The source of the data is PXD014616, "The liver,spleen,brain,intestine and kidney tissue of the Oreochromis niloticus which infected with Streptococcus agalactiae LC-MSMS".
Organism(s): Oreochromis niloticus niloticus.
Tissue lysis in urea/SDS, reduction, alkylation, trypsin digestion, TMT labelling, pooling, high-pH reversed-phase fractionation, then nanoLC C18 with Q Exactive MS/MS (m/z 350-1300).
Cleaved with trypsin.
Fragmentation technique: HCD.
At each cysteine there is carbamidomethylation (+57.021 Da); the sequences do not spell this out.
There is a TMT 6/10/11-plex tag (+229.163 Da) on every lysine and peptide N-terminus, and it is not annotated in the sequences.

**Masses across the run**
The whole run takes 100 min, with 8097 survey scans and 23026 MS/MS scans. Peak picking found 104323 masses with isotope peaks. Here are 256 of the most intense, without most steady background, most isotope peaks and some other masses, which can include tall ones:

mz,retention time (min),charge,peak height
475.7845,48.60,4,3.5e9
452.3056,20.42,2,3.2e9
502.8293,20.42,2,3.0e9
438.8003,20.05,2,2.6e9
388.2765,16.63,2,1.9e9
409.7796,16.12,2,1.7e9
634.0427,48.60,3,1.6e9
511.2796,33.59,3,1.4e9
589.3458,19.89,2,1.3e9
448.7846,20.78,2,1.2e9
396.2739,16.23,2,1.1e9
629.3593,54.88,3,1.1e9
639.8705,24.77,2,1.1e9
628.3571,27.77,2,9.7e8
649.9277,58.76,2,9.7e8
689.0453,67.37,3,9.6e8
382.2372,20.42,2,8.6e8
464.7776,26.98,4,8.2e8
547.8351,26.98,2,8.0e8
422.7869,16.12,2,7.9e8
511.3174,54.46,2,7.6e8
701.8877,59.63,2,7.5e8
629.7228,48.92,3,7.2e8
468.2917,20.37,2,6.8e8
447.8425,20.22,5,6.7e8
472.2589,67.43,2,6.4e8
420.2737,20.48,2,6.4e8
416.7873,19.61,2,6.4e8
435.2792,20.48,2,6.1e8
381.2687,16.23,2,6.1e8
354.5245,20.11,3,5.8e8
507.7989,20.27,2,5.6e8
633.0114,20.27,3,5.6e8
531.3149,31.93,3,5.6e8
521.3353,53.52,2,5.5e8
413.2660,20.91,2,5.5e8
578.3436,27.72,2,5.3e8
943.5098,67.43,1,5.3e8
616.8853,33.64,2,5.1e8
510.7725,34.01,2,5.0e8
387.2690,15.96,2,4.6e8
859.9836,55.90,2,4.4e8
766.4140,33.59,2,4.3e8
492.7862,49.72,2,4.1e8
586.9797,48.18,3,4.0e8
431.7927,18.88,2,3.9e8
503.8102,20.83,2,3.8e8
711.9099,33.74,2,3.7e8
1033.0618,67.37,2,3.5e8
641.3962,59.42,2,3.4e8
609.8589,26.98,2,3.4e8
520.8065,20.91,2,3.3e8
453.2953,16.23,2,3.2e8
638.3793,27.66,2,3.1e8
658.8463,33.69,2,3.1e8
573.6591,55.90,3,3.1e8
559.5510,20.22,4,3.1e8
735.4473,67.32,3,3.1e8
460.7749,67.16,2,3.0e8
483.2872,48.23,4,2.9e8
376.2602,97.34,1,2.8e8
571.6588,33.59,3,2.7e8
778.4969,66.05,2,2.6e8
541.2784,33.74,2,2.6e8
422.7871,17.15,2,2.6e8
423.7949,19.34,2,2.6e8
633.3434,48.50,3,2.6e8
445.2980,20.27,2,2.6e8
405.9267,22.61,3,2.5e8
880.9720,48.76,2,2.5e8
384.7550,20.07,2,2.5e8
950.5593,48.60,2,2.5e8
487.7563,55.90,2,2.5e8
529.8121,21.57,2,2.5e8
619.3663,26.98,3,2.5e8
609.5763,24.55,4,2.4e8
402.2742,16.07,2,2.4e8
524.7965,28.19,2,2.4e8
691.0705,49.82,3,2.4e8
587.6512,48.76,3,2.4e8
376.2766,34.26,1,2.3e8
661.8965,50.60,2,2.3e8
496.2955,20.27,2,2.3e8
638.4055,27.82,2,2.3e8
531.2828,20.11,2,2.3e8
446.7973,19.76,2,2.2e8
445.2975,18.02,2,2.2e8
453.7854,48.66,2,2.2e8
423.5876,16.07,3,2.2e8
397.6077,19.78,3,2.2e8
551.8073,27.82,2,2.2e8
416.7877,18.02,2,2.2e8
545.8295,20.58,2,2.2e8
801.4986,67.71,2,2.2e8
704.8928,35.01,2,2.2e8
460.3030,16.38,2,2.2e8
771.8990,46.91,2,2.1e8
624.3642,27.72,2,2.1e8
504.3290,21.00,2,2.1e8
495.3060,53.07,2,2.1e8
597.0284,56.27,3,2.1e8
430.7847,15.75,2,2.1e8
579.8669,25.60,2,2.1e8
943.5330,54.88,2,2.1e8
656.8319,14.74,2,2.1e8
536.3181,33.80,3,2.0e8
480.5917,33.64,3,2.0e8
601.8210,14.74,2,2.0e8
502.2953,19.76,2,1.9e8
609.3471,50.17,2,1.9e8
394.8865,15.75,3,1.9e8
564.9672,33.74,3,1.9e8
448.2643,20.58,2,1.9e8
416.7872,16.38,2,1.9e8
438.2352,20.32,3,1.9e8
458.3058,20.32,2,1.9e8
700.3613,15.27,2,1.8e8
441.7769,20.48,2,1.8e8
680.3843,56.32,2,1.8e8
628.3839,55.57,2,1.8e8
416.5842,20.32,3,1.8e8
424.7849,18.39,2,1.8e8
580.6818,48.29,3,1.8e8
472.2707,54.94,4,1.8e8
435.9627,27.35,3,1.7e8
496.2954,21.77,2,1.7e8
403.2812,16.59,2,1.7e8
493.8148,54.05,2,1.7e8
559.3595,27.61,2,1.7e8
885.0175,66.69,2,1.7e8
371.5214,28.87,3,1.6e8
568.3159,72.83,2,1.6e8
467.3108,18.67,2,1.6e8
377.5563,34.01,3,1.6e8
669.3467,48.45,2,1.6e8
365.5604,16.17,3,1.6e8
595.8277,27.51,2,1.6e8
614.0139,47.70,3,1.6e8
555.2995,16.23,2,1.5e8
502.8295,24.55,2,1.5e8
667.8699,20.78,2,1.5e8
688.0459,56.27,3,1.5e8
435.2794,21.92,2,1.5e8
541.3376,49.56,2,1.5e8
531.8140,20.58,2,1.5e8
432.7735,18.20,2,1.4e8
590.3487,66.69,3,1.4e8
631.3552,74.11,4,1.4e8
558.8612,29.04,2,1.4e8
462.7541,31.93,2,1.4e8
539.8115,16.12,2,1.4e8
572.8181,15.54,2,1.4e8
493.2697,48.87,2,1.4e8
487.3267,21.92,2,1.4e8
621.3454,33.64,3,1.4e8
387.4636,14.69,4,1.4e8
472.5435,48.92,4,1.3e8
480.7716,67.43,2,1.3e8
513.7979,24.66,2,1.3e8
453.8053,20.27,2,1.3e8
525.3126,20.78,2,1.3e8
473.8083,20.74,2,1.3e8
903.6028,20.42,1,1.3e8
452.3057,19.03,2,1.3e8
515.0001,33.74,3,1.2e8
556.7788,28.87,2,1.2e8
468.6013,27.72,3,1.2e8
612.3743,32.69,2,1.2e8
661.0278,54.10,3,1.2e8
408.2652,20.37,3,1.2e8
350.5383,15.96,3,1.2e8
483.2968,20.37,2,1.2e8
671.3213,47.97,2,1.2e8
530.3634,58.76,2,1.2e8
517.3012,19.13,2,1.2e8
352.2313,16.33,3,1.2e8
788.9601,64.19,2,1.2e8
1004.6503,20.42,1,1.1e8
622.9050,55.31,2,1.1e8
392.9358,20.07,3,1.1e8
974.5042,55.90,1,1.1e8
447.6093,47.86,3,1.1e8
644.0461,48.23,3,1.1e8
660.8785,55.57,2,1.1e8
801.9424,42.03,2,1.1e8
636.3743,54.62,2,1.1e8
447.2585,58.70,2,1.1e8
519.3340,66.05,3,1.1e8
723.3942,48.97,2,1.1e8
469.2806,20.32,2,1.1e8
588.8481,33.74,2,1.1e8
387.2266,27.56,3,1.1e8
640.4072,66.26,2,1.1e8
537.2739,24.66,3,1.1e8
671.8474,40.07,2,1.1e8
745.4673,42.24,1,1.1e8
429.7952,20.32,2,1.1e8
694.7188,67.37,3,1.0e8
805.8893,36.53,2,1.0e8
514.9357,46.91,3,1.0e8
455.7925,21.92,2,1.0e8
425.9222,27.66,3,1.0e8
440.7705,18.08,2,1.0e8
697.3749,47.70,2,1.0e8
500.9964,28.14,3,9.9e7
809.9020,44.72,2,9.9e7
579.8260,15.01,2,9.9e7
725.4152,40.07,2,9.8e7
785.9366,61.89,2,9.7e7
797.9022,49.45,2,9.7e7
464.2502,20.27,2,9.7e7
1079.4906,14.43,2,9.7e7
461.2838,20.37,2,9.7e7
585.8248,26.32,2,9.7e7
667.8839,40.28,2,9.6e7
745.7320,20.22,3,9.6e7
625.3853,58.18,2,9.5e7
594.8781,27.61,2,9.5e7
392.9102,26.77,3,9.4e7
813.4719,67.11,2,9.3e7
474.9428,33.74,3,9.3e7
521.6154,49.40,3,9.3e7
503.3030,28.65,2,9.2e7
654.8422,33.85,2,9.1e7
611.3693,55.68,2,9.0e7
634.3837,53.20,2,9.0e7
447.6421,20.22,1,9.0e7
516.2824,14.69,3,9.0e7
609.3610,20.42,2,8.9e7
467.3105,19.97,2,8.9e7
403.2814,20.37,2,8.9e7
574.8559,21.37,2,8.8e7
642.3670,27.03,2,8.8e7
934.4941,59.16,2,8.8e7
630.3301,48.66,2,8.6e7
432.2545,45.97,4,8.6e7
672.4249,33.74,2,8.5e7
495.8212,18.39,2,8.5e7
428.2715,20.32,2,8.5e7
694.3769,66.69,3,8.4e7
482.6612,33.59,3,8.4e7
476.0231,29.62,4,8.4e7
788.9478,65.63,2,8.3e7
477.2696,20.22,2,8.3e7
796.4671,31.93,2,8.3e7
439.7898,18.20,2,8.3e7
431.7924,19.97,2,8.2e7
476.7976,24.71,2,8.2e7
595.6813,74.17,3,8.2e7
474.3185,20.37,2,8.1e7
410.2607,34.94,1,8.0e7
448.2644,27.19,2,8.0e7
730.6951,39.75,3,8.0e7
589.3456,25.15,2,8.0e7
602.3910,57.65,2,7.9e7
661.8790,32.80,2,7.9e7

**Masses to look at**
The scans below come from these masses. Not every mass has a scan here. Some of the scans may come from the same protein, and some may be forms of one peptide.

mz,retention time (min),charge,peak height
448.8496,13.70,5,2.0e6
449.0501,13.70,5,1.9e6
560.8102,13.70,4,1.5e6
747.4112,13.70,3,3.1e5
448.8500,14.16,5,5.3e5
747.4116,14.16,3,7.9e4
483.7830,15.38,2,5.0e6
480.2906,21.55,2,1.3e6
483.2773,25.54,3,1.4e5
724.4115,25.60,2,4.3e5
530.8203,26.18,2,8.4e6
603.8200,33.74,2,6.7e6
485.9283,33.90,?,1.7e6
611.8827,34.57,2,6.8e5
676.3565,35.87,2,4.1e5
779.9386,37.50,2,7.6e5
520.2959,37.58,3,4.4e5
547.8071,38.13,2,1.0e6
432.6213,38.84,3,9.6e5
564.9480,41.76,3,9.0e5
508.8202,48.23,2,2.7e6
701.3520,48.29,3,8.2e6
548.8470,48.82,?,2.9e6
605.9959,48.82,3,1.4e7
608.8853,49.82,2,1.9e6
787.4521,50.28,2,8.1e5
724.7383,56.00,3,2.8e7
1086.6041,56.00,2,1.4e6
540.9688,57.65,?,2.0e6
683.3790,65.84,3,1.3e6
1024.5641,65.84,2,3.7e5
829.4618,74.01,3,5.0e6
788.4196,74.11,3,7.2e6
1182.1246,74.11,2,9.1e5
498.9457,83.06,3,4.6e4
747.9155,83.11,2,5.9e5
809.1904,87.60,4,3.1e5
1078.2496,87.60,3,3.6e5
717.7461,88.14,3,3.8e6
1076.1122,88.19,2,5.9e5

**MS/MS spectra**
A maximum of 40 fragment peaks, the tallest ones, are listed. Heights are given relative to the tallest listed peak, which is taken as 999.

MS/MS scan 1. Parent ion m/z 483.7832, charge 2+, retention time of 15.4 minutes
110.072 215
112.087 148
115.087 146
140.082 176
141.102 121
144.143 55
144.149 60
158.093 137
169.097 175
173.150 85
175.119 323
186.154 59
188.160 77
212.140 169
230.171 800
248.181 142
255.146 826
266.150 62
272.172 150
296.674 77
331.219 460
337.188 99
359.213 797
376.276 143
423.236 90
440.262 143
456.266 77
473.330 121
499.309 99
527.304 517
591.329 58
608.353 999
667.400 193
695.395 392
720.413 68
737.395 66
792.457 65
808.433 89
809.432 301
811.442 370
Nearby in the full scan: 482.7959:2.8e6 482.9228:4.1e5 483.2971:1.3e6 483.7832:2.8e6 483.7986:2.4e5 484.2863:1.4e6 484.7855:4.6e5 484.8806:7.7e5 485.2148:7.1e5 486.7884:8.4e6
Peptide: EPAPAPR
Match confidence: 0.98
Annotated peaks:
imm(R-NH3): 112.087
internal PA-CO: 141.102
y1-NH3: 158.093
internal PA: 169.097
y1: 175.119
cleaved tag: 230.171
y2-NH3: 255.146
internal PAP: 266.150
y2: 272.172
a1: 331.219
internal PAPA: 337.188
b1: 359.213
y4-NH3: 423.236
y4: 440.262
b2: 456.266
a3: 499.309
b3: 527.304
y6-NH3: 591.329
y6: 608.353
a5: 667.400
b5: 695.395

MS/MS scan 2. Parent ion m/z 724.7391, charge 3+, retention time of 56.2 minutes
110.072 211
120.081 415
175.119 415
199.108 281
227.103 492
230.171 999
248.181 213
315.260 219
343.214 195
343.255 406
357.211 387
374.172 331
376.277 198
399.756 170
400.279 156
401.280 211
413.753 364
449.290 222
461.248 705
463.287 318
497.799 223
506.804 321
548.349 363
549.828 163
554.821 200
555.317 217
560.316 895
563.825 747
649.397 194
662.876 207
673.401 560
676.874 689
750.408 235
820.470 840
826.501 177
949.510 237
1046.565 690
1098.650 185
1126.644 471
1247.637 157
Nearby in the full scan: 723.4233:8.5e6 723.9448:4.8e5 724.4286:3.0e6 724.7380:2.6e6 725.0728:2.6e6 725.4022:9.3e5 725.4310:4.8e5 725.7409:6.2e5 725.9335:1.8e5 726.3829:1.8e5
Peptide: RPTELVSNPEFIVGGATR
Match confidence: 0.99
Annotated peaks:
imm(F): 120.081
y1: 175.119
internal PT: 199.108
internal PE: 227.103
cleaved tag: 230.171
b4++: 357.211
internal PEF: 374.172
b5++: 413.753
y5: 461.248
b6++: 463.287
b7-H2O++: 497.799
b7++: 506.804
b8-H2O++: 554.821
b8-NH3++: 555.317
y6: 560.316
b8++: 563.825
y7: 673.401
b10++: 676.874
b11++: 750.408
y8: 820.470
b5: 826.501
y9: 949.510
y10: 1046.565
a8: 1098.650
b8: 1126.644
y12: 1247.637

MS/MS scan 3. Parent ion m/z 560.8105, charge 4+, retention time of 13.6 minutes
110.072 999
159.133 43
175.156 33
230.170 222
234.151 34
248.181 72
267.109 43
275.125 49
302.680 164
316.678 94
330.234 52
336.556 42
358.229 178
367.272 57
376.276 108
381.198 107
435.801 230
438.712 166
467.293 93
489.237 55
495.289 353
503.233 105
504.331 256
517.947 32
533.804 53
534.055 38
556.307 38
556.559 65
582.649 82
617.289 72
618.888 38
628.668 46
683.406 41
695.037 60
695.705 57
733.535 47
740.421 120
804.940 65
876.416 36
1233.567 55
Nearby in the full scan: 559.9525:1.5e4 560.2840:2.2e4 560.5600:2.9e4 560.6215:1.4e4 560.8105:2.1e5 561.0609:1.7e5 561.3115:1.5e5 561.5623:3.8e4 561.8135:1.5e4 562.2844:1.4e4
Peptide: QHHEDEIDHHKK
Match confidence: 0.99
Annotated peaks:
imm(H): 110.072
cleaved tag: 230.170
internal HE: 267.109
internal HH: 275.125
b3++: 316.678
a1: 330.234
y4+++: 336.556
b1: 358.229
y2++: 367.272
y1: 376.276
b4++: 381.198
y3++: 435.801
b5++: 438.712
a2: 467.293
b2: 495.289
b6++: 503.233
y4++: 504.331
parent-H2O++++: 556.307
parent-NH3++++: 556.559
y10+++: 582.649
b8++: 617.289
y2: 733.535
y8++: 740.421
y9++: 804.940
b5: 876.416
b8: 1233.567

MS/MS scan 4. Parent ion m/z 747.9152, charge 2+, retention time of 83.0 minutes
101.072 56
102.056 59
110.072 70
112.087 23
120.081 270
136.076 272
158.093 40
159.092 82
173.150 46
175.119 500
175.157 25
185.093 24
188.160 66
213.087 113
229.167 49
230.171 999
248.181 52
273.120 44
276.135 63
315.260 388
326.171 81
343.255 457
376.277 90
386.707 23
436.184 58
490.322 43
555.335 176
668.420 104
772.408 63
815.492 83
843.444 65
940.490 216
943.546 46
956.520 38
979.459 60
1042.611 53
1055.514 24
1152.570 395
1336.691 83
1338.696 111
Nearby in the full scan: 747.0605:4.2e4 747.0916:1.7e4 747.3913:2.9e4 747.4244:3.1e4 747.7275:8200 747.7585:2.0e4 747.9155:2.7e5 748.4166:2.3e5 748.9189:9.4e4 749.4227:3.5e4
Peptide: LPDIFQVYDR
Match confidence: 0.99
Annotated peaks:
imm(Q): 101.072
imm(R-NH3): 112.087
imm(F): 120.081
imm(Y): 136.076
y1-NH3: 158.093
y1: 175.119
internal PD-CO: 185.093
internal PD: 213.087
cleaved tag: 230.171
y2-NH3: 273.120
internal FQ: 276.135
a1: 315.260
internal PDI: 326.171
b1: 343.255
y3-NH3: 436.184
b3: 555.335
b4: 668.420
b5: 815.492
y7: 940.490
b6: 943.546
b7: 1042.611
y8: 1055.514
y9: 1152.570

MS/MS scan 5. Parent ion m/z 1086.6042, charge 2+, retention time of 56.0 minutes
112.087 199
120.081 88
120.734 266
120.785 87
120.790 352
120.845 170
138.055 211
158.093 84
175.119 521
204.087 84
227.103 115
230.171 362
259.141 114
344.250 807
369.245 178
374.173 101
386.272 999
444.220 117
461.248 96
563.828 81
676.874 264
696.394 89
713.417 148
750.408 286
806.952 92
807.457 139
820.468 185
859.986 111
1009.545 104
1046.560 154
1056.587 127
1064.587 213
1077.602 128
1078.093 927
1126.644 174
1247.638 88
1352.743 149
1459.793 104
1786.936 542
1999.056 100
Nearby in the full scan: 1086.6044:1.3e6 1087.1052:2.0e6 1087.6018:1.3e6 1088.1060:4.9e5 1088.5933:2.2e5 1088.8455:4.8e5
The same neutral mass as scan 2, in a different charge state and at about the same time. Recurring here: scan 2's b8, b10++, b11++, y1, y5, y8, y10 and y12.
Peptide: RPTELVSNPEFIVGGATR
Match confidence: 0.99
Annotated peaks:
imm(R-NH3): 112.087
imm(F): 120.081
y1-NH3: 158.093
y1: 175.119
internal PE: 227.103
cleaved tag: 230.171
y2-NH3: 259.141
internal PEF: 374.173
b1: 386.272
y5-NH3: 444.220
y5: 461.248
b10++: 676.874
b4-NH3: 696.394
b4: 713.417
b11++: 750.408
b12++: 806.952
b12++ iso1: 807.457
y8: 820.468
y10: 1046.560
parent-H2O++: 1077.602
parent-NH3++: 1078.093
b8: 1126.644
y12: 1247.638
b10: 1352.743
y14: 1459.793
y17: 1786.936

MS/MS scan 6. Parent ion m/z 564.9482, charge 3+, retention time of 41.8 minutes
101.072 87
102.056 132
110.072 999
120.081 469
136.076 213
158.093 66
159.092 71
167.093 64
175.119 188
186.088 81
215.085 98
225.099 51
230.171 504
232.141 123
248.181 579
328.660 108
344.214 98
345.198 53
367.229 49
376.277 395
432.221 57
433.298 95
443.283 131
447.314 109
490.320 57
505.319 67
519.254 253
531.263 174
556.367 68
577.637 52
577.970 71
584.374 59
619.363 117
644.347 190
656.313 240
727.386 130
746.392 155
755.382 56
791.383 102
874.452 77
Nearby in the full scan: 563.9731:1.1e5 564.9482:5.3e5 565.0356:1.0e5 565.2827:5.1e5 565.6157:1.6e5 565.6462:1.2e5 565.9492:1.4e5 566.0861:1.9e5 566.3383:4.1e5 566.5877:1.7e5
Peptide: DGELM[Oxidation]FVHSAEGR
Match confidence: 0.99
Annotated peaks:
imm(E): 102.056
imm(H): 110.072
imm(F): 120.081
y1-NH3: 158.093
y1: 175.119
internal HS: 225.099
cleaved tag: 230.171
y2: 232.141
y6++: 328.660
b1: 345.198
y4: 432.221
y5: 519.254
b3: 531.263
b4: 644.347
y6: 656.313
b5-CH4SO: 727.386
y7: 755.382
b5: 791.383
b6-CH4SO: 874.452

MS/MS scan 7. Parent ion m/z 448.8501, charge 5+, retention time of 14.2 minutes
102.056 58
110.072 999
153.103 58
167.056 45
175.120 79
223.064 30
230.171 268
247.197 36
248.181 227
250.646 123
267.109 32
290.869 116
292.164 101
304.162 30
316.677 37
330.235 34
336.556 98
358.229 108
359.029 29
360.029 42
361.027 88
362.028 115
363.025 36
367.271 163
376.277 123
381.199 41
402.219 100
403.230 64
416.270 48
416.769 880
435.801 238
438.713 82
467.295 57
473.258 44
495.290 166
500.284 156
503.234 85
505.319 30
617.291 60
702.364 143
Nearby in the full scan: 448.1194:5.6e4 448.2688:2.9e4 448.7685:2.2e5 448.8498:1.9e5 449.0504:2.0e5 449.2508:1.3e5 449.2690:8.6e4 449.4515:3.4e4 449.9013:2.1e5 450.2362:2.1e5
The same neutral mass as scan 3, at another charge. The peaks in common include that scan's b4++, b5++, b6++, b8++, y1, y2++, y3++ and y4+++.
Peptide: QHHEDEIDHHKK
Match confidence: 0.99
Annotated peaks:
imm(E): 102.056
imm(H): 110.072
cleaved tag: 230.171
internal HE: 267.109
y3+++: 290.869
b3++: 316.677
a1: 330.235
y4+++: 336.556
b1: 358.229
y2++: 367.271
y1: 376.277
b4++: 381.199
y3++: 435.801
b5++: 438.713
a2: 467.295
b2: 495.290
b6++: 503.234
b8++: 617.291

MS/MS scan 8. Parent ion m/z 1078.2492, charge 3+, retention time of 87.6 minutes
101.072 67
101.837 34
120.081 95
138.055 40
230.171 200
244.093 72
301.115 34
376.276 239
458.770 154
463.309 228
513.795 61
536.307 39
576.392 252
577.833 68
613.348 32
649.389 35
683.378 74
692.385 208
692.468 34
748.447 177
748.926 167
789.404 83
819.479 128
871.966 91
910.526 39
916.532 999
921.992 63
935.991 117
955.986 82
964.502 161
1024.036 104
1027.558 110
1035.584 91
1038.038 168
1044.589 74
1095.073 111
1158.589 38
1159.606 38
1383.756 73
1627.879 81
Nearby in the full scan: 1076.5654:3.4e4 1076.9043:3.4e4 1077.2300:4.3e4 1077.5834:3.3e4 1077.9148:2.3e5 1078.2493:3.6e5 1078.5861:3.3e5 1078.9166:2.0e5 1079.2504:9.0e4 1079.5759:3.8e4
Peptide: NRPEALMLATGLMNEGFLQPAGDLSK selected as M+1
Match confidence: 0.99
Annotated peaks:
imm(Q): 101.072
imm(F): 120.081
cleaved tag: 230.171
internal NE: 244.093
internal NEG: 301.115
y1: 376.276
y7++: 458.770
y2: 463.309
y8-H2O++: 513.795
y3: 576.392
b8++: 577.833
b9++: 613.348
b11-H2O++: 683.378
b11++: 692.385
y5: 748.447
b12++: 748.926
y6: 819.479
b6: 910.526
y7: 916.532
b15++: 935.991
b16-NH3++: 955.986
b16++: 964.502
y8-NH3: 1027.558
b17++: 1038.038
y8: 1044.589
b11: 1383.756
b13: 1627.879

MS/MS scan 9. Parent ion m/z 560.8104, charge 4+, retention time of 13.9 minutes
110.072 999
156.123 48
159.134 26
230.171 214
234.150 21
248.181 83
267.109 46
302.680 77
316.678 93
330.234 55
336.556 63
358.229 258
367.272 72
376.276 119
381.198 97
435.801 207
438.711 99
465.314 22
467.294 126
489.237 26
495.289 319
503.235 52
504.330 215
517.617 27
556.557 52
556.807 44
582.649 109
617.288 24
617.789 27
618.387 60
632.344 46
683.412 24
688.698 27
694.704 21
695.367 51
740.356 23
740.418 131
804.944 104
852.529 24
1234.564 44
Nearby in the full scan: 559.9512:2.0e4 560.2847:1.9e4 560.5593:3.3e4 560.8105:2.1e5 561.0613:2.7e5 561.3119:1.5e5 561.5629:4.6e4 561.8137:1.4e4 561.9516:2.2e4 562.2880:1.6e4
Same precursor as scan 3 and at about the same time. The peaks in common include that scan's y1, y2++, y3++, y4++, y4+++, y8++, y9++ and y10+++.
Peptide: QHHEDEIDHHKK
Match confidence: 0.99
Annotated peaks:
imm(H): 110.072
cleaved tag: 230.171
internal HE: 267.109
b3++: 316.678
a1: 330.234
y4+++: 336.556
b1: 358.229
y2++: 367.272
y1: 376.276
b4++: 381.198
y3++: 435.801
b5++: 438.711
a2: 467.294
b2: 495.289
b6++: 503.235
y4++: 504.330
parent-NH3++++: 556.557
parent-NH3++++ iso1: 556.807
y10+++: 582.649
b8++: 617.288
b8++ iso1: 617.789
y6++: 618.387
b3: 632.344
y8++: 740.418
y9++: 804.944

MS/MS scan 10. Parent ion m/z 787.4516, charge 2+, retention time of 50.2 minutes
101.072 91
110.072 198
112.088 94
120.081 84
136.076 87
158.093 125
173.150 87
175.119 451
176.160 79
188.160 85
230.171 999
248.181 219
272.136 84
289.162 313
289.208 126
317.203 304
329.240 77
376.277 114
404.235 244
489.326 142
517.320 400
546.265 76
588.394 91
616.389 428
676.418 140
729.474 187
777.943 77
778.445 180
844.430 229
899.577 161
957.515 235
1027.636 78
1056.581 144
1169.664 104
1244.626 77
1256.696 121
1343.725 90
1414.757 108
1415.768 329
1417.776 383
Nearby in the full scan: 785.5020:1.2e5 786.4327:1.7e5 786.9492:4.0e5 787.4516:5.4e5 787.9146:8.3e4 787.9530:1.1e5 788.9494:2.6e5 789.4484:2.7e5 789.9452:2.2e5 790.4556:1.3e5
Peptide: SSLVLGIQQENR selected as M+1
Match confidence: 0.99
Annotated peaks:
imm(Q): 101.072
imm(R-NH3): 112.088
y1-NH3: 158.093
y1: 175.119
cleaved tag: 230.171
y2-NH3: 272.136
y2: 289.162
a1: 289.208
b1: 317.203
b2: 404.235
a3: 489.326
b3: 517.320
y4: 546.265
a4: 588.394
b4: 616.389
b5: 729.474
parent-H2O++: 777.943
parent-H2O++ iso1: 778.445
y7: 844.430
b7: 899.577
y8: 957.515
b8: 1027.636
y9: 1056.581
y10: 1169.664
y11: 1256.696

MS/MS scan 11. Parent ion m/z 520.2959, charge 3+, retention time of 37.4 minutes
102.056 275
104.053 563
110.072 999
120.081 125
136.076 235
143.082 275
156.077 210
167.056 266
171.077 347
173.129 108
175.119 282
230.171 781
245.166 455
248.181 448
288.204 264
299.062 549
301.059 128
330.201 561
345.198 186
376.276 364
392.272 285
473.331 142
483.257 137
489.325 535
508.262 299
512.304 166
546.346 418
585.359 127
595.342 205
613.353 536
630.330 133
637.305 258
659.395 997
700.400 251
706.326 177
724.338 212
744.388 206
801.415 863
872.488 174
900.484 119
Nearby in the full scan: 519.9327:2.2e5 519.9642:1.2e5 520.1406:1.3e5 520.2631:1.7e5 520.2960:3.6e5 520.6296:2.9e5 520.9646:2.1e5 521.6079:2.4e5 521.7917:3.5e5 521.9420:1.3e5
Peptide: GPAGTMGVP[Oxidation]GP[Oxidation]K
Match confidence: 0.90
Annotated peaks:
imm(M): 104.053
internal P[Oxidation]G-CO: 143.082
internal P[Oxidation]G: 171.077
cleaved tag: 230.171
y2++: 245.166
y4++: 330.201
y1: 376.276
y2: 489.325
b4: 512.304
y3: 546.346
a5: 585.359
b5-H2O: 595.342
b5: 613.353
y4: 659.395
b6: 744.388
b7: 801.415
a8: 872.488
b8: 900.484

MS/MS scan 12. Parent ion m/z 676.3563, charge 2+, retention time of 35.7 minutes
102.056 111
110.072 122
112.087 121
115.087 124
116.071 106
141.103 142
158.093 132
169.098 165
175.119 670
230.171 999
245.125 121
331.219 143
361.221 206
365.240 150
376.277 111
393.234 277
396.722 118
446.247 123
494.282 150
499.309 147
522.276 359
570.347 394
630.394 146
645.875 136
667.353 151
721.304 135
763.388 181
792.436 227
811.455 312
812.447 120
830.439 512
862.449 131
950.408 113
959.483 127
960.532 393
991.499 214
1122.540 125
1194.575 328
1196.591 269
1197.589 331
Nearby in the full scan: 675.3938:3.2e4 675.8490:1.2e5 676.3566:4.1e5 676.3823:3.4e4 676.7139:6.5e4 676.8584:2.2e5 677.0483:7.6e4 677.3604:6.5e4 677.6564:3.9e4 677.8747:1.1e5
Peptide: YEPGSVEVSR
Match confidence: 0.85
Next best: something unlisted 0.15
Annotated peaks:
imm(E): 102.056
imm(R-NH3): 112.087
y1-NH3: 158.093
y1: 175.119
cleaved tag: 230.171
y2-NH3: 245.125
y3: 361.221
a1: 365.240
b1: 393.234
a2: 494.282
b2: 522.276
parent-H2O++: 667.353
b5: 763.388
y8: 830.439
b6: 862.449
y9: 959.483
b7: 991.499

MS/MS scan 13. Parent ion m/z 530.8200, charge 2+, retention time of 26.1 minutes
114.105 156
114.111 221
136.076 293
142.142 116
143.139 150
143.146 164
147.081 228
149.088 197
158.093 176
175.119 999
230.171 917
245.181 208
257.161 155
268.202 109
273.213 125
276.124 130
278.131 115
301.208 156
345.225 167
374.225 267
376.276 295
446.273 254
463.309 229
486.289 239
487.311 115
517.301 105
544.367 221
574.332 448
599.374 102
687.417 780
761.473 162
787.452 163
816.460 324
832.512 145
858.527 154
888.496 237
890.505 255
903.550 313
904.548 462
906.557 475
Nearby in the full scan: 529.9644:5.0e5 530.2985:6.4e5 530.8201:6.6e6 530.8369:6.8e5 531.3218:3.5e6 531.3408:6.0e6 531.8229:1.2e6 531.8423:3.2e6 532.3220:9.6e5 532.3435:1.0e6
Peptide: SGLTQAVR
Match confidence: 0.95
Annotated peaks:
y1-NH3: 158.093
y1: 175.119
cleaved tag: 230.171
y2-NH3: 257.161
y3: 345.225
b2: 374.225
b3: 487.311
y5: 574.332
y6: 687.417
b6: 787.452

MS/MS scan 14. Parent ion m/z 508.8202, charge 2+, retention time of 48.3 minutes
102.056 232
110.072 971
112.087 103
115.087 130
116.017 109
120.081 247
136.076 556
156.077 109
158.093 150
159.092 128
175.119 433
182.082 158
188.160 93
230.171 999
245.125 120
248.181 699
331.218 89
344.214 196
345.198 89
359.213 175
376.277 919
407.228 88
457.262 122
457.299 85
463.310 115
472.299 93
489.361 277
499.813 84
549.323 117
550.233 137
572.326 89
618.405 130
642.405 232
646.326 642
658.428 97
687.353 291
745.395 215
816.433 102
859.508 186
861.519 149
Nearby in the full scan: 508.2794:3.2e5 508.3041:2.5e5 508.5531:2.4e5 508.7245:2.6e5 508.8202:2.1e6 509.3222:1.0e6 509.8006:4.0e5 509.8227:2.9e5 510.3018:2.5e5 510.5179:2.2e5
Peptide: ELLGISR
Match confidence: 0.90
Annotated peaks:
imm(E): 102.056
imm(R-NH3): 112.087
y1-NH3: 158.093
y1: 175.119
cleaved tag: 230.171
y2-NH3: 245.125
a1: 331.218
b1: 359.213
b2: 472.299
parent-H2O++: 499.813
b4: 642.405
y6: 658.428

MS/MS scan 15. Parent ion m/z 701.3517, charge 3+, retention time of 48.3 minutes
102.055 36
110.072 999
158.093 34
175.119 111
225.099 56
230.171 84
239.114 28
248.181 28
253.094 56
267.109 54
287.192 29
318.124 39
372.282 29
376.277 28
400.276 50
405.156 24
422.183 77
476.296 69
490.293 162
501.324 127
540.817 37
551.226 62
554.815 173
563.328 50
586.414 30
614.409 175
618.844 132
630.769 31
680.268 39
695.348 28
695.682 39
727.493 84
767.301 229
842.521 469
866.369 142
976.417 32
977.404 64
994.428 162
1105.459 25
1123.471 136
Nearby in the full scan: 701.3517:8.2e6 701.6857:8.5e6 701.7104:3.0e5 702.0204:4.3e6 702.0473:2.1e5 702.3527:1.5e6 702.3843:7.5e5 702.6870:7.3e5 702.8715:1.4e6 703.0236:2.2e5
Peptide: GLTLLDHEQVSEESCR
Match confidence: 0.99
Annotated peaks:
imm(E): 102.055
imm(H): 110.072
y1-NH3: 158.093
y1: 175.119
internal DH-CO: 225.099
cleaved tag: 230.171
internal DH: 253.094
y4-H2O++: 267.109
b1: 287.192
y2-NH3: 318.124
a2: 372.282
b2: 400.276
y3-NH3: 405.156
y3: 422.183
b7++: 490.293
b3: 501.324
y4: 551.226
b8++: 554.815
a4: 586.414
b4: 614.409
b9++: 618.844
y10++: 630.769
y5: 680.268
parent-H2O+++: 695.348
parent-NH3+++: 695.682
b5: 727.493
y6: 767.301
b6: 842.521
y7: 866.369
y8-H2O: 976.417
y8-NH3: 977.404
y8: 994.428
y9-H2O: 1105.459
y9: 1123.471

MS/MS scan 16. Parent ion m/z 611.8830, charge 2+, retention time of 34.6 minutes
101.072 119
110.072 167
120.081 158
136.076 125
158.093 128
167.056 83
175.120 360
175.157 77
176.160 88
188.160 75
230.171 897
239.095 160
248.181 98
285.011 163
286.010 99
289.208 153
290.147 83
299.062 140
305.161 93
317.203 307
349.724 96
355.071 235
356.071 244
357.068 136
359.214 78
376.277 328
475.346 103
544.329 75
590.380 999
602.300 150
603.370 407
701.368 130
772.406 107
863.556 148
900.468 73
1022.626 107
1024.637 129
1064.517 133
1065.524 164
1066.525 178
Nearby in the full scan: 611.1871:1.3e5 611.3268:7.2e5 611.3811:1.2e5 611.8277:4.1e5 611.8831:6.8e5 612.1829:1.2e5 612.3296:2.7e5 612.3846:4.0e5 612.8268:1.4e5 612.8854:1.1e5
Peptide: no confident match

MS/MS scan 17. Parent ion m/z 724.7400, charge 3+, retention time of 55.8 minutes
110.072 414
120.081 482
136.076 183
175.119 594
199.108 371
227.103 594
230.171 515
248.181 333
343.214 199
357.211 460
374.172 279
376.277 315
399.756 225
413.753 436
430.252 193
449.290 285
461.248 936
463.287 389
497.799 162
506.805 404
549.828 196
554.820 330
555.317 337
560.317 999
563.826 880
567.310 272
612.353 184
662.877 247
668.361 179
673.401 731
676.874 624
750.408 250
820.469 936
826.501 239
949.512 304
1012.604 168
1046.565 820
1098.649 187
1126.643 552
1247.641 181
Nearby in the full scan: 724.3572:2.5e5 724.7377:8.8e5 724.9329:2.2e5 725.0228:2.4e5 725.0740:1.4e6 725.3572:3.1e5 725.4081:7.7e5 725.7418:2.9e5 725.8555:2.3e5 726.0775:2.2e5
The same precursor as scan 2 and at about the same time. Recurring here: that scan's y1, y5, y6, y7, y8, y9, y10 and y12.
Peptide: RPTELVSNPEFIVGGATR
Match confidence: 0.99
Annotated peaks:
imm(F): 120.081
y1: 175.119
internal PT: 199.108
internal PE: 227.103
cleaved tag: 230.171
b4++: 357.211
internal PEF: 374.172
b5++: 413.753
y5: 461.248
b6++: 463.287
b7-H2O++: 497.799
b7++: 506.805
b8-H2O++: 554.820
b8-NH3++: 555.317
y6: 560.317
b8++: 563.826
b9++: 612.353
b10-NH3++: 668.361
y7: 673.401
b10++: 676.874
b11++: 750.408
y8: 820.469
b5: 826.501
y9: 949.512
b7: 1012.604
y10: 1046.565
a8: 1098.649
b8: 1126.643
y12: 1247.641

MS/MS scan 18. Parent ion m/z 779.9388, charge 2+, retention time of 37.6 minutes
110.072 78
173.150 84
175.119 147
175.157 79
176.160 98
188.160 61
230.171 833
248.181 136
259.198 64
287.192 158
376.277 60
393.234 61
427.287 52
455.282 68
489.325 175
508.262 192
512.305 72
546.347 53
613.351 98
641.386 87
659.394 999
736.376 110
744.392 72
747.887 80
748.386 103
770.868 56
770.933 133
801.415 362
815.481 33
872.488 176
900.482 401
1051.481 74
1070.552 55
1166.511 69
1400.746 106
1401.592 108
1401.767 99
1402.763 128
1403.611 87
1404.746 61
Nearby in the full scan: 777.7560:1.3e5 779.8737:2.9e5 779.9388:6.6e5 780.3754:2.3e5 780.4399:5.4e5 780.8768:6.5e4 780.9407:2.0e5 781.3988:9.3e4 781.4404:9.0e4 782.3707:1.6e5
The same neutral mass as scan 11, at another charge and at about the same time. Recurring here: that scan's b5, b6, b7, b8, y1, y2, y3 and y4.
Peptide: GPAGTMGVP[Oxidation]GP[Oxidation]K
Match confidence: 0.90
Annotated peaks:
cleaved tag: 230.171
a1: 259.198
b1: 287.192
y1: 376.277
a3: 427.287
b3: 455.282
y2: 489.325
b4: 512.305
y3: 546.347
b5: 613.351
y4-H2O: 641.386
y4: 659.394
b6: 744.392
parent-H2O++: 770.933
b7: 801.415
y6: 815.481
a8: 872.488
b8: 900.482
b10: 1070.552

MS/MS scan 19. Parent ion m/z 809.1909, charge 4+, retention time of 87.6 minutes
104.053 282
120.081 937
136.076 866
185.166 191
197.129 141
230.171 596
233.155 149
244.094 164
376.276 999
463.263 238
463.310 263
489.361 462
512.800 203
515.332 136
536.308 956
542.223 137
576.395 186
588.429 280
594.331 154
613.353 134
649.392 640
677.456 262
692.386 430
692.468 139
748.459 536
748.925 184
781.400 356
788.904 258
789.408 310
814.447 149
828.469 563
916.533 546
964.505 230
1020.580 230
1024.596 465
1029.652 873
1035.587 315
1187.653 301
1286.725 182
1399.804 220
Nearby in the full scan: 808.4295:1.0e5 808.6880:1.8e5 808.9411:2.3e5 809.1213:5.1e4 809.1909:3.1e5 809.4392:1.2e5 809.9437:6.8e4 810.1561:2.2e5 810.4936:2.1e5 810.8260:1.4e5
Peptide: NRPEALMLATGLMNEGFLQPAGDLSK selected as M+2
Match confidence: 0.90
Annotated peaks:
imm(M): 104.053
imm(F): 120.081
cleaved tag: 230.171
internal AGD: 244.094
y1: 376.276
y2: 463.310
y3: 576.395
b9++: 613.353
b11++: 692.386
b12++: 748.925
b13++: 814.447
y7: 916.533
b16++: 964.505
y10-H2O: 1286.725

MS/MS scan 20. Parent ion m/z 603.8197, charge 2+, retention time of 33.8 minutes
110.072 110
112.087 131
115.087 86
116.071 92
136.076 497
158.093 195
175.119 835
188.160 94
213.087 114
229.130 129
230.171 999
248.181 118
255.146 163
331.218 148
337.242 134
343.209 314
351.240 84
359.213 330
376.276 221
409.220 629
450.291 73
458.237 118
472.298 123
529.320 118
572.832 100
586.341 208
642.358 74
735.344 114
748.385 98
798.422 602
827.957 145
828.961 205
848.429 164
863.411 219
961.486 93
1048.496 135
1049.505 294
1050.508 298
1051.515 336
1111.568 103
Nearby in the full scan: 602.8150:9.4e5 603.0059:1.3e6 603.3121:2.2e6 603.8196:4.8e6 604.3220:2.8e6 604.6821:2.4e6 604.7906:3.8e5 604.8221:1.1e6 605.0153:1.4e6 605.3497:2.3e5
Peptide: ELGGPDYAR
Match confidence: 0.99
Annotated peaks:
imm(R-NH3): 112.087
imm(Y): 136.076
y1-NH3: 158.093
y1: 175.119
internal PD: 213.087
y2-NH3: 229.130
cleaved tag: 230.171
a1: 331.218
b1: 359.213
y3: 409.220
b2: 472.298
b3: 529.320
b4: 586.341
y7: 735.344
b6: 798.422
y8: 848.429
b7: 961.486

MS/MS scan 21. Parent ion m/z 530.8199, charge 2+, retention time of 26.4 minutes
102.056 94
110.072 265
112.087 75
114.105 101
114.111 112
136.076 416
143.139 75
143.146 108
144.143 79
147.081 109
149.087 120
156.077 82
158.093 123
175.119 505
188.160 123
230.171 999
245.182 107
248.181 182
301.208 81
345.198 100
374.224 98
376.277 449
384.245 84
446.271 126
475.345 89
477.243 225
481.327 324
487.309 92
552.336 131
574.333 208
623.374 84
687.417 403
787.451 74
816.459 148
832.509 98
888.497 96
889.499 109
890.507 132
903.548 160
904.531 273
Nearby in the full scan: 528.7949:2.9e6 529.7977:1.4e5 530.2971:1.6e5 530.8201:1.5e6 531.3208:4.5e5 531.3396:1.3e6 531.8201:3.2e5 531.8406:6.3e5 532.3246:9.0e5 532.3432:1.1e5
Same precursor as scan 13 and at about the same time. Recurring here: that scan's b2, b3, b6, y1, y5 and y6.
Peptide: SGLTQAVR
Match confidence: 0.95
Annotated peaks:
imm(R-NH3): 112.087
y1-NH3: 158.093
y1: 175.119
cleaved tag: 230.171
b2: 374.224
b3: 487.309
y5: 574.333
y6: 687.417
b6: 787.451

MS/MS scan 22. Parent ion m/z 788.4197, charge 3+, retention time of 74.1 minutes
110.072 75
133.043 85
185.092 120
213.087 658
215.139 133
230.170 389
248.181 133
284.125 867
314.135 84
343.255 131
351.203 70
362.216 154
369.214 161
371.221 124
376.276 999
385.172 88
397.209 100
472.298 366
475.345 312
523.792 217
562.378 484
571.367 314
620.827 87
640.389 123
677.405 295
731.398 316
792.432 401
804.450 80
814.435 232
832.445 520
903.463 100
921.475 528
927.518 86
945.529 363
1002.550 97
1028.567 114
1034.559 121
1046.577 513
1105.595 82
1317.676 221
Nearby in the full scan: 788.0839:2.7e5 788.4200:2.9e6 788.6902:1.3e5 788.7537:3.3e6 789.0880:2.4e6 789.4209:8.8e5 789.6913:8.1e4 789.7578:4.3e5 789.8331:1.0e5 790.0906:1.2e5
Peptide: IEVCTLTPDAIEDDSVK
Match confidence: 0.99
Annotated peaks:
imm(C(cam)): 133.043
internal PD-CO: 185.092
internal PD: 213.087
internal TL: 215.139
cleaved tag: 230.170
internal PDA: 284.125
internal TPD: 314.135
b1: 343.255
y1: 376.276
internal TPDA: 385.172
internal PDAI: 397.209
b2: 472.298
y2: 475.345
y3: 562.378
b3: 571.367
y4: 677.405
b4: 731.398
y5: 792.432
a5: 804.450
b5-H2O: 814.435
b5: 832.445
y6-H2O: 903.463
y6: 921.475
b6-H2O: 927.518
b6: 945.529
b7-H2O: 1028.567
y7: 1034.559
b7: 1046.577
y8: 1105.595
y10: 1317.676

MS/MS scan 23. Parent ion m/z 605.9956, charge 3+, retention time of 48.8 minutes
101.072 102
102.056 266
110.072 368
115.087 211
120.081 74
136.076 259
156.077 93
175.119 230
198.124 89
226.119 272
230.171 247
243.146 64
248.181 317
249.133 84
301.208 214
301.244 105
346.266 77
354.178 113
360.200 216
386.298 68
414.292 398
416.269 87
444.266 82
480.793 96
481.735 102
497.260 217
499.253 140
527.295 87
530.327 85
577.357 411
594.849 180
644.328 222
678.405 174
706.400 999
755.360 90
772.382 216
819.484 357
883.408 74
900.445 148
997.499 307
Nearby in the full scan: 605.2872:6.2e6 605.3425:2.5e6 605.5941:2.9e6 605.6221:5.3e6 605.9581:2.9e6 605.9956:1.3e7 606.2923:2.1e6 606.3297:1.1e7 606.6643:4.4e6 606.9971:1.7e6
Peptide: AIYELPQQFHGQR
Match confidence: 0.99
Annotated peaks:
imm(Q): 101.072
imm(E): 102.056
imm(H): 110.072
imm(F): 120.081
imm(Y): 136.076
y1: 175.119
internal PQ-CO: 198.124
internal PQ: 226.119
cleaved tag: 230.171
y4++: 249.133
b1: 301.208
internal PQQ: 354.178
y3: 360.200
a2: 386.298
b2: 414.292
y4: 497.260
y8++: 499.253
b3: 577.357
y5: 644.328
a4: 678.405
b4: 706.400
y6-NH3: 755.360
y6: 772.382
b5: 819.484
y7: 900.445
y8: 997.499

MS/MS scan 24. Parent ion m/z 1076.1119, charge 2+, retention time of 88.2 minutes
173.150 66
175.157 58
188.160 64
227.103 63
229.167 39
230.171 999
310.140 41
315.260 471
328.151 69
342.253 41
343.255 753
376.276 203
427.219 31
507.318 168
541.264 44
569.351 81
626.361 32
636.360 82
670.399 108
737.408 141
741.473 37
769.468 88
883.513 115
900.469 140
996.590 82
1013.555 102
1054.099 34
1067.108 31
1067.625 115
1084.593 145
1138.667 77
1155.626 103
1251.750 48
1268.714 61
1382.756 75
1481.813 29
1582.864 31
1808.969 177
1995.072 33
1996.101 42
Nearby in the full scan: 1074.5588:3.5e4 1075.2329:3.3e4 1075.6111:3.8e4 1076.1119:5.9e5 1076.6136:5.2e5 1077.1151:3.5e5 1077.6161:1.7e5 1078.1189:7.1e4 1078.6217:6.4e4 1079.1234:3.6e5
Peptide: LPETVNLAALYTEMK
Match confidence: 0.99
Annotated peaks:
internal PE: 227.103
cleaved tag: 230.171
internal PET-H2O: 310.140
a1: 315.260
internal PET: 328.151
b1: 343.255
y1: 376.276
internal PETV: 427.219
y2: 507.318
internal PETVN: 541.264
b3: 569.351
y3: 636.360
b4: 670.399
y4: 737.408
a5: 741.473
b5: 769.468
b6: 883.513
y5: 900.469
b7: 996.590
y6: 1013.555
parent-H2O++: 1067.108
b8: 1067.625
y7: 1084.593
b9: 1138.667
y8: 1155.626
b10: 1251.750
y9: 1268.714
y10: 1382.756
y11: 1481.813
y12: 1582.864
y14: 1808.969

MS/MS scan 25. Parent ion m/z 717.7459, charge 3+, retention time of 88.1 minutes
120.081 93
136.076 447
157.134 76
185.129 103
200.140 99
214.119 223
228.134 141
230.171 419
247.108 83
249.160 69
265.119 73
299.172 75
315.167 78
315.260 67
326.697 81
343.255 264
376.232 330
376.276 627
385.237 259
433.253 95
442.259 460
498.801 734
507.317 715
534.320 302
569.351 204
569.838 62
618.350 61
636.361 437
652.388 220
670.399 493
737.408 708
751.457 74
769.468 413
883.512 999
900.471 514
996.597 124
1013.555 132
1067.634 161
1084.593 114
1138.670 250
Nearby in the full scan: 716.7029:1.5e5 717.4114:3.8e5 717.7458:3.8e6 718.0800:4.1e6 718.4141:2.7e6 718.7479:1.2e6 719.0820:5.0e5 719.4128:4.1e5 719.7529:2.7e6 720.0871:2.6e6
The same neutral mass as scan 24, at another charge and at about the same time. The peaks in common include scan 24's b9, y1, y2, y3, y4, y5, y6 and y7.
Peptide: LPETVNLAALYTEMK
Match confidence: 0.99
Annotated peaks:
imm(Y): 136.076
internal LA-CO: 157.134
internal LA: 185.129
internal NL-CO: 200.140
internal VN: 214.119
internal NL: 228.134
cleaved tag: 230.171
internal YT-H2O: 247.108
internal YT: 265.119
internal NLA: 299.172
internal TVN: 315.167
a1: 315.260
b1: 343.255
y1: 376.276
y2: 507.317
b3: 569.351
y3-H2O: 618.350
y3: 636.361
b4-H2O: 652.388
b4: 670.399
y4: 737.408
b5-H2O: 751.457
b5: 769.468
b6: 883.512
y5: 900.471
b7: 996.597
y6: 1013.555
b8: 1067.634
y7: 1084.593
b9: 1138.670

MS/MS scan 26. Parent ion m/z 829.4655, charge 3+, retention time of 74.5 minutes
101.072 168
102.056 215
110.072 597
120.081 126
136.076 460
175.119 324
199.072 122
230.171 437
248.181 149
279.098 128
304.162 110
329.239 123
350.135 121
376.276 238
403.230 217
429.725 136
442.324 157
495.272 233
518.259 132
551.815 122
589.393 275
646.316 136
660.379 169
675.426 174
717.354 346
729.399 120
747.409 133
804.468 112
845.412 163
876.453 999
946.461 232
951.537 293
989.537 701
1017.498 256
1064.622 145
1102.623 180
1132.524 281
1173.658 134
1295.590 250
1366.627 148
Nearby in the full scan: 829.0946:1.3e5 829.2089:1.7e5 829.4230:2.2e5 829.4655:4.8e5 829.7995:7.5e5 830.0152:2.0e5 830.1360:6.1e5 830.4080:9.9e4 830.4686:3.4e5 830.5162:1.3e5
Peptide: VLFPGNATQQHIFEGLEK
Match confidence: 0.99
Annotated peaks:
imm(Q): 101.072
imm(E): 102.056
imm(H): 110.072
imm(F): 120.081
cleaved tag: 230.171
b1: 329.239
y1: 376.276
b2: 442.324
b3: 589.393
y4: 675.426
y10++: 729.399
y5: 804.468
y6: 951.537
y7: 1064.622

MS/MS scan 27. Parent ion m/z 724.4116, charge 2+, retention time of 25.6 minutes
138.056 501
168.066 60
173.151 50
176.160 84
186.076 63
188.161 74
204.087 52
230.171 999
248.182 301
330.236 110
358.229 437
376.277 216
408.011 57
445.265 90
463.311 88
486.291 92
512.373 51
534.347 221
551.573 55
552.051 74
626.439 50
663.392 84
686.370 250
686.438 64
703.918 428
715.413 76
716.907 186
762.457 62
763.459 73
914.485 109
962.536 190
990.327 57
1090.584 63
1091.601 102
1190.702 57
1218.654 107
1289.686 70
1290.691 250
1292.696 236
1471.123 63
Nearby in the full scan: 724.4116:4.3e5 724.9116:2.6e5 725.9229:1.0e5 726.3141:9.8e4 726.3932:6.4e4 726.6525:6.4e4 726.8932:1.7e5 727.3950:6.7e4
Peptide: QQAEVEASK
Match confidence: 0.99
Annotated peaks:
cleaved tag: 230.171
a1: 330.236
b1: 358.229
y1: 376.277
y2: 463.311
b2: 486.291
y3: 534.347
y4: 663.392
b4: 686.370
parent-H2O++: 715.413
y5: 762.457
b6: 914.485
y7: 962.536
y8: 1090.584

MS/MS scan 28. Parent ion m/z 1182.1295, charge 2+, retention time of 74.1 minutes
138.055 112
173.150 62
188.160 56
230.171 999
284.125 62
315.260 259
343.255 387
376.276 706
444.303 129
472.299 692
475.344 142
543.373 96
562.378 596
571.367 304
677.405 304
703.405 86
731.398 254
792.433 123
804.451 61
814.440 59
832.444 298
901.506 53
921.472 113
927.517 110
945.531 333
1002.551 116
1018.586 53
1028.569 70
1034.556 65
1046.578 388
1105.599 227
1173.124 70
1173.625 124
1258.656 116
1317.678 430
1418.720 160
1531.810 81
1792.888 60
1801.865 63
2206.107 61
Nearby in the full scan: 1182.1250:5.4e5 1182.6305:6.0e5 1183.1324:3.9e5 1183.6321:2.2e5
Same neutral mass as scan 22, in a different charge state and at about the same time. Recurring here: that scan's y2, y3, y4, y5, y6, y7, y8 and y10.
Peptide: IEVCTLTPDAIEDDSVK
Match confidence: 0.99
Annotated peaks:
cleaved tag: 230.171
internal PDA: 284.125
a1: 315.260
b1: 343.255
y1: 376.276
a2: 444.303
b2: 472.299
y2: 475.344
a3: 543.373
y3: 562.378
b3: 571.367
y4: 677.405
a4: 703.405
b4: 731.398
y5: 792.433
a5: 804.451
b5-H2O: 814.440
b5: 832.444
y6: 921.472
b6-H2O: 927.517
b6: 945.531
a7: 1018.586
b7-H2O: 1028.569
y7: 1034.556
b7: 1046.578
y8: 1105.599
parent-H2O++: 1173.124
parent-NH3++: 1173.625
b9: 1258.656
y10: 1317.678
y11: 1418.720
y12: 1531.810
y14: 1792.888
b14: 1801.865

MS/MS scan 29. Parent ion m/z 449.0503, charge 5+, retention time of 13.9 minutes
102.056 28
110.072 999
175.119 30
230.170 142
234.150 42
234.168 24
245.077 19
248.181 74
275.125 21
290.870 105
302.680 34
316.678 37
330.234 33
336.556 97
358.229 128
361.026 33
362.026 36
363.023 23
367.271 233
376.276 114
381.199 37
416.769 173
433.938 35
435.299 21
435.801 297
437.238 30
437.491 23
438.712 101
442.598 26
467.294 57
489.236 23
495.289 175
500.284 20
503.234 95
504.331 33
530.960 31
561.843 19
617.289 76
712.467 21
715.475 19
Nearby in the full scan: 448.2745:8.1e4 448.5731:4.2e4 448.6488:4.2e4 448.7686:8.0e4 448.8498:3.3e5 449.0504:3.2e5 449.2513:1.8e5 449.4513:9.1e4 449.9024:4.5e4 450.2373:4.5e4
Peptide: QHHEDEIDHHKK selected as M+1
Match confidence: 0.99
Annotated peaks:
imm(E): 102.056
imm(H): 110.072
cleaved tag: 230.170
internal ED: 245.077
internal HH: 275.125
y3+++: 290.870
b3++: 316.678
a1: 330.234
y4+++: 336.556
b1: 358.229
y2++: 367.271
y1: 376.276
b4++: 381.199
y3++: 435.801
b5++: 438.712
a2: 467.294
b2: 495.289
b6++: 503.234
y4++: 504.331
y5++: 561.843
b8++: 617.289

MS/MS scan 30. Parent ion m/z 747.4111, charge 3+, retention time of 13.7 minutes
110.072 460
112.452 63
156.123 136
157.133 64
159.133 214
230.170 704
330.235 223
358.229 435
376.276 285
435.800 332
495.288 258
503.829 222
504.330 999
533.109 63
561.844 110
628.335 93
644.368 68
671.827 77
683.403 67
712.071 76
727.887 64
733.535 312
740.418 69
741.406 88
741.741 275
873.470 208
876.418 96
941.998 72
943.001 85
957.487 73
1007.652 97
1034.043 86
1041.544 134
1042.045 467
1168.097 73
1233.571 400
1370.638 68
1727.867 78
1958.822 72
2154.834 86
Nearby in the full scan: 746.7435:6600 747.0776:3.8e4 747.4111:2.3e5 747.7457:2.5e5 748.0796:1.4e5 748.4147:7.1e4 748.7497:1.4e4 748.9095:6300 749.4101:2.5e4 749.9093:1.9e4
Same neutral mass as scan 9, in a different charge state and at about the same time. Shared peaks include that scan's b1, b2, y1, y3++, y4++ and y8++.
Peptide: QHHEDEIDHHKK
Match confidence: 0.99
Annotated peaks:
imm(H): 110.072
cleaved tag: 230.170
a1: 330.235
b1: 358.229
y1: 376.276
y3++: 435.800
b2: 495.288
y4++: 504.330
y5++: 561.844
y11+++: 628.335
y2: 733.535
y8++: 740.418
parent-H2O+++: 741.406
parent-NH3+++: 741.741
y10++: 873.470
b5: 876.418
y11++: 941.998
y4: 1007.652
b8: 1233.571
b9: 1370.638

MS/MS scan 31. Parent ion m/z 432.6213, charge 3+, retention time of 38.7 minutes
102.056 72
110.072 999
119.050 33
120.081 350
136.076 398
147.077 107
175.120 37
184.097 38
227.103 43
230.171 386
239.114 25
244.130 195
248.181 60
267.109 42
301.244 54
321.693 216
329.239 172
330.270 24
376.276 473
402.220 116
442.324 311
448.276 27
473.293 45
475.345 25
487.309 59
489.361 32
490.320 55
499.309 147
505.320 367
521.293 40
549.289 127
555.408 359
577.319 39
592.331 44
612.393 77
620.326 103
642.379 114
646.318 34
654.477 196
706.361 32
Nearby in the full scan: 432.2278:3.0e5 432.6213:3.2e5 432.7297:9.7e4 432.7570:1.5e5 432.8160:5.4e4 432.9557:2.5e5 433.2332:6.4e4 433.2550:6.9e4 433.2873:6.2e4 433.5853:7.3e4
Peptide: VIIVHEK
Match confidence: 0.50
Next best: VILVHEK 0.50
Leucine and isoleucine cannot be told apart here.
Annotated peaks under the best match:
imm(E): 102.056
imm(H): 110.072
cleaved tag: 230.171
internal HE-CO: 239.114
internal HE: 267.109
a1: 301.244
y3++: 321.693
b1: 329.239
y1: 376.276
b2: 442.324
y2-H2O: 487.309
y2: 505.320
b3: 555.408
y3: 642.379
b4: 654.477

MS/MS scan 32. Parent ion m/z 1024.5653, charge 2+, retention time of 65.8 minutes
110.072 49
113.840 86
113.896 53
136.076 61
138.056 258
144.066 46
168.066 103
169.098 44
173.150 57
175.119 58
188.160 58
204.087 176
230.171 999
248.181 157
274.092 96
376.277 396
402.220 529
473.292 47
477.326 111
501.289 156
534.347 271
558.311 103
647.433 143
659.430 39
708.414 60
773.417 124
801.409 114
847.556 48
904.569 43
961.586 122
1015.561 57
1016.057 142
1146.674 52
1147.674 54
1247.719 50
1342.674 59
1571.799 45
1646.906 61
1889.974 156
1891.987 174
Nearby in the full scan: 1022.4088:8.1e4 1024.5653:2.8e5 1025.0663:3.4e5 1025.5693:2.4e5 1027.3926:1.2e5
Peptide: GDVGGWTGQGGSLLGTK
Match confidence: 0.99
Annotated peaks:
cleaved tag: 230.171
y1: 376.277
b2: 402.220
a3: 473.292
y2: 477.326
b3: 501.289
y3: 534.347
b4: 558.311
y4: 647.433
a6: 773.417
b6: 801.409
y6: 847.556
y7: 904.569
y8: 961.586
parent-H2O++: 1015.561
parent-NH3++: 1016.057
y10: 1146.674
y10 iso1: 1147.674
y11: 1247.719
b15: 1571.799
y15: 1646.906

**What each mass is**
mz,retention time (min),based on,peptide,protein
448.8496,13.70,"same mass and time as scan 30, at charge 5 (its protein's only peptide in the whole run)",QHHEDEIDHHKK,atp5if1b (rests on one peptide)
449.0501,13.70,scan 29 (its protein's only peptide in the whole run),QHHEDEIDHHKK selected as M+1,atp5if1b (rests on one peptide)
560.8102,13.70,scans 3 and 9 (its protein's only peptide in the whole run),QHHEDEIDHHKK,atp5if1b (rests on one peptide)
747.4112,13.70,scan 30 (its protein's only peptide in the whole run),QHHEDEIDHHKK,atp5if1b (rests on one peptide)
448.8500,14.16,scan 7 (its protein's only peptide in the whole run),QHHEDEIDHHKK,atp5if1b (rests on one peptide)
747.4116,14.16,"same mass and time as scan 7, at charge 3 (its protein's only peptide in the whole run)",QHHEDEIDHHKK,atp5if1b (rests on one peptide)
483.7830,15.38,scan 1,EPAPAPR,ISY1
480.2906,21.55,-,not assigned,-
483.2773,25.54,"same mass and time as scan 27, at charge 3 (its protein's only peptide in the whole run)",QQAEVEASK,VPS13A (rests on one peptide)
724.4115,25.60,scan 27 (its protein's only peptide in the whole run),QQAEVEASK,VPS13A (rests on one peptide)
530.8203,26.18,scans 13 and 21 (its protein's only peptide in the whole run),SGLTQAVR,REXO2 (rests on one peptide)
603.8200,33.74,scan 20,ELGGPDYAR,ISY1
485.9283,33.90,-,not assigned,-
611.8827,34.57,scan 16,not assigned,-
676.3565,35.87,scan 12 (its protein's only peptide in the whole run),YEPGSVEVSR,TMEM38A (rests on one peptide)
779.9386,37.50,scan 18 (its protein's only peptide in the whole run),GPAGTMGVP[Oxidation]GP[Oxidation]K,COL5A2 (rests on one peptide)
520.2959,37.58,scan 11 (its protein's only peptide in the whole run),GPAGTMGVP[Oxidation]GP[Oxidation]K,COL5A2 (rests on one peptide)
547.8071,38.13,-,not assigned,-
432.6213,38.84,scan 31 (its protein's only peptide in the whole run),VIIVHEK (I or L uncertain),Inter-alpha-trypsin inhibitor heavy chain 3 (I3KAS6) (rests on one peptide)
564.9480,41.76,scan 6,DGELM[Oxidation]FVHSAEGR,CAPN11
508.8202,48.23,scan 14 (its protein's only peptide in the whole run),ELLGISR,FGFR1OP2 (rests on one peptide)
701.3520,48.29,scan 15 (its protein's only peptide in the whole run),GLTLLDHEQVSEESCR,SAE1 (rests on one peptide)
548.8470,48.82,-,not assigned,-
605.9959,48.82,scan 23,AIYELPQQFHGQR,CAPN11
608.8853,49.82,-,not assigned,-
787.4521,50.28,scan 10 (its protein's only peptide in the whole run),SSLVLGIQQENR selected as M+1,FGFR1OP2 (rests on one peptide)
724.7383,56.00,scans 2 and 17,RPTELVSNPEFIVGGATR,CAPN11
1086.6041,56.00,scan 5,RPTELVSNPEFIVGGATR,CAPN11
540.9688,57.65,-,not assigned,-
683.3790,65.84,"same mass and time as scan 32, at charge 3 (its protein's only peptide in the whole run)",GDVGGWTGQGGSLLGTK,PFKP (rests on one peptide)
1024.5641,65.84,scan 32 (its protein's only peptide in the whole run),GDVGGWTGQGGSLLGTK,PFKP (rests on one peptide)
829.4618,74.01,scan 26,VLFPGNATQQHIFEGLEK,MAP1B
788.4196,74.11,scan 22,IEVCTLTPDAIEDDSVK,CAPN11
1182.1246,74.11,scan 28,IEVCTLTPDAIEDDSVK,CAPN11
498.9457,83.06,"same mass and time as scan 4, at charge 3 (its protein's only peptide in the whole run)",LPDIFQVYDR,FAM91A1 (rests on one peptide)
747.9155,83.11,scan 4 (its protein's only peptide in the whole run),LPDIFQVYDR,FAM91A1 (rests on one peptide)
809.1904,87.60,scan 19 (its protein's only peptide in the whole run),NRPEALMLATGLMNEGFLQPAGDLSK selected as M+2,PLEK (rests on one peptide)
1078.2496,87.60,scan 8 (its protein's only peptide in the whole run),NRPEALMLATGLMNEGFLQPAGDLSK selected as M+1,PLEK (rests on one peptide)
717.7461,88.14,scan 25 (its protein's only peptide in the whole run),LPETVNLAALYTEMK,PLEK (rests on one peptide)
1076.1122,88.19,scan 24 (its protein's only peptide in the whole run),LPETVNLAALYTEMK,PLEK (rests on one peptide)

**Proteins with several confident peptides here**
- Scans 1 and 20: 2 peptides of Pre-mRNA-splicing factor ISY1 homolog (ISY1, I3IUQ1). These scans cover residues 93-101 and 139-145 of its 250 residues.
- Scans 2, 5, 6, 17, 22, 23 and 28: 4 peptides of calpain-2 (CAPN11, I3JJX0). These scans cover residues 77-94, 162-174, 335-351 and 429-441 of its 697 residues.
- Scans 8, 19, 24 and 25: 2 peptides of Pleckstrin (PLEK, A0A669F6K0). These scans cover residues 160-174 and 213-238 of its 391 residues.
- Scans 10 and 14: 2 peptides of FGFR1 oncogene partner 2 (FGFR1OP2, I3K1H6). These scans cover residues 63-74 and 178-184 of its 215 residues.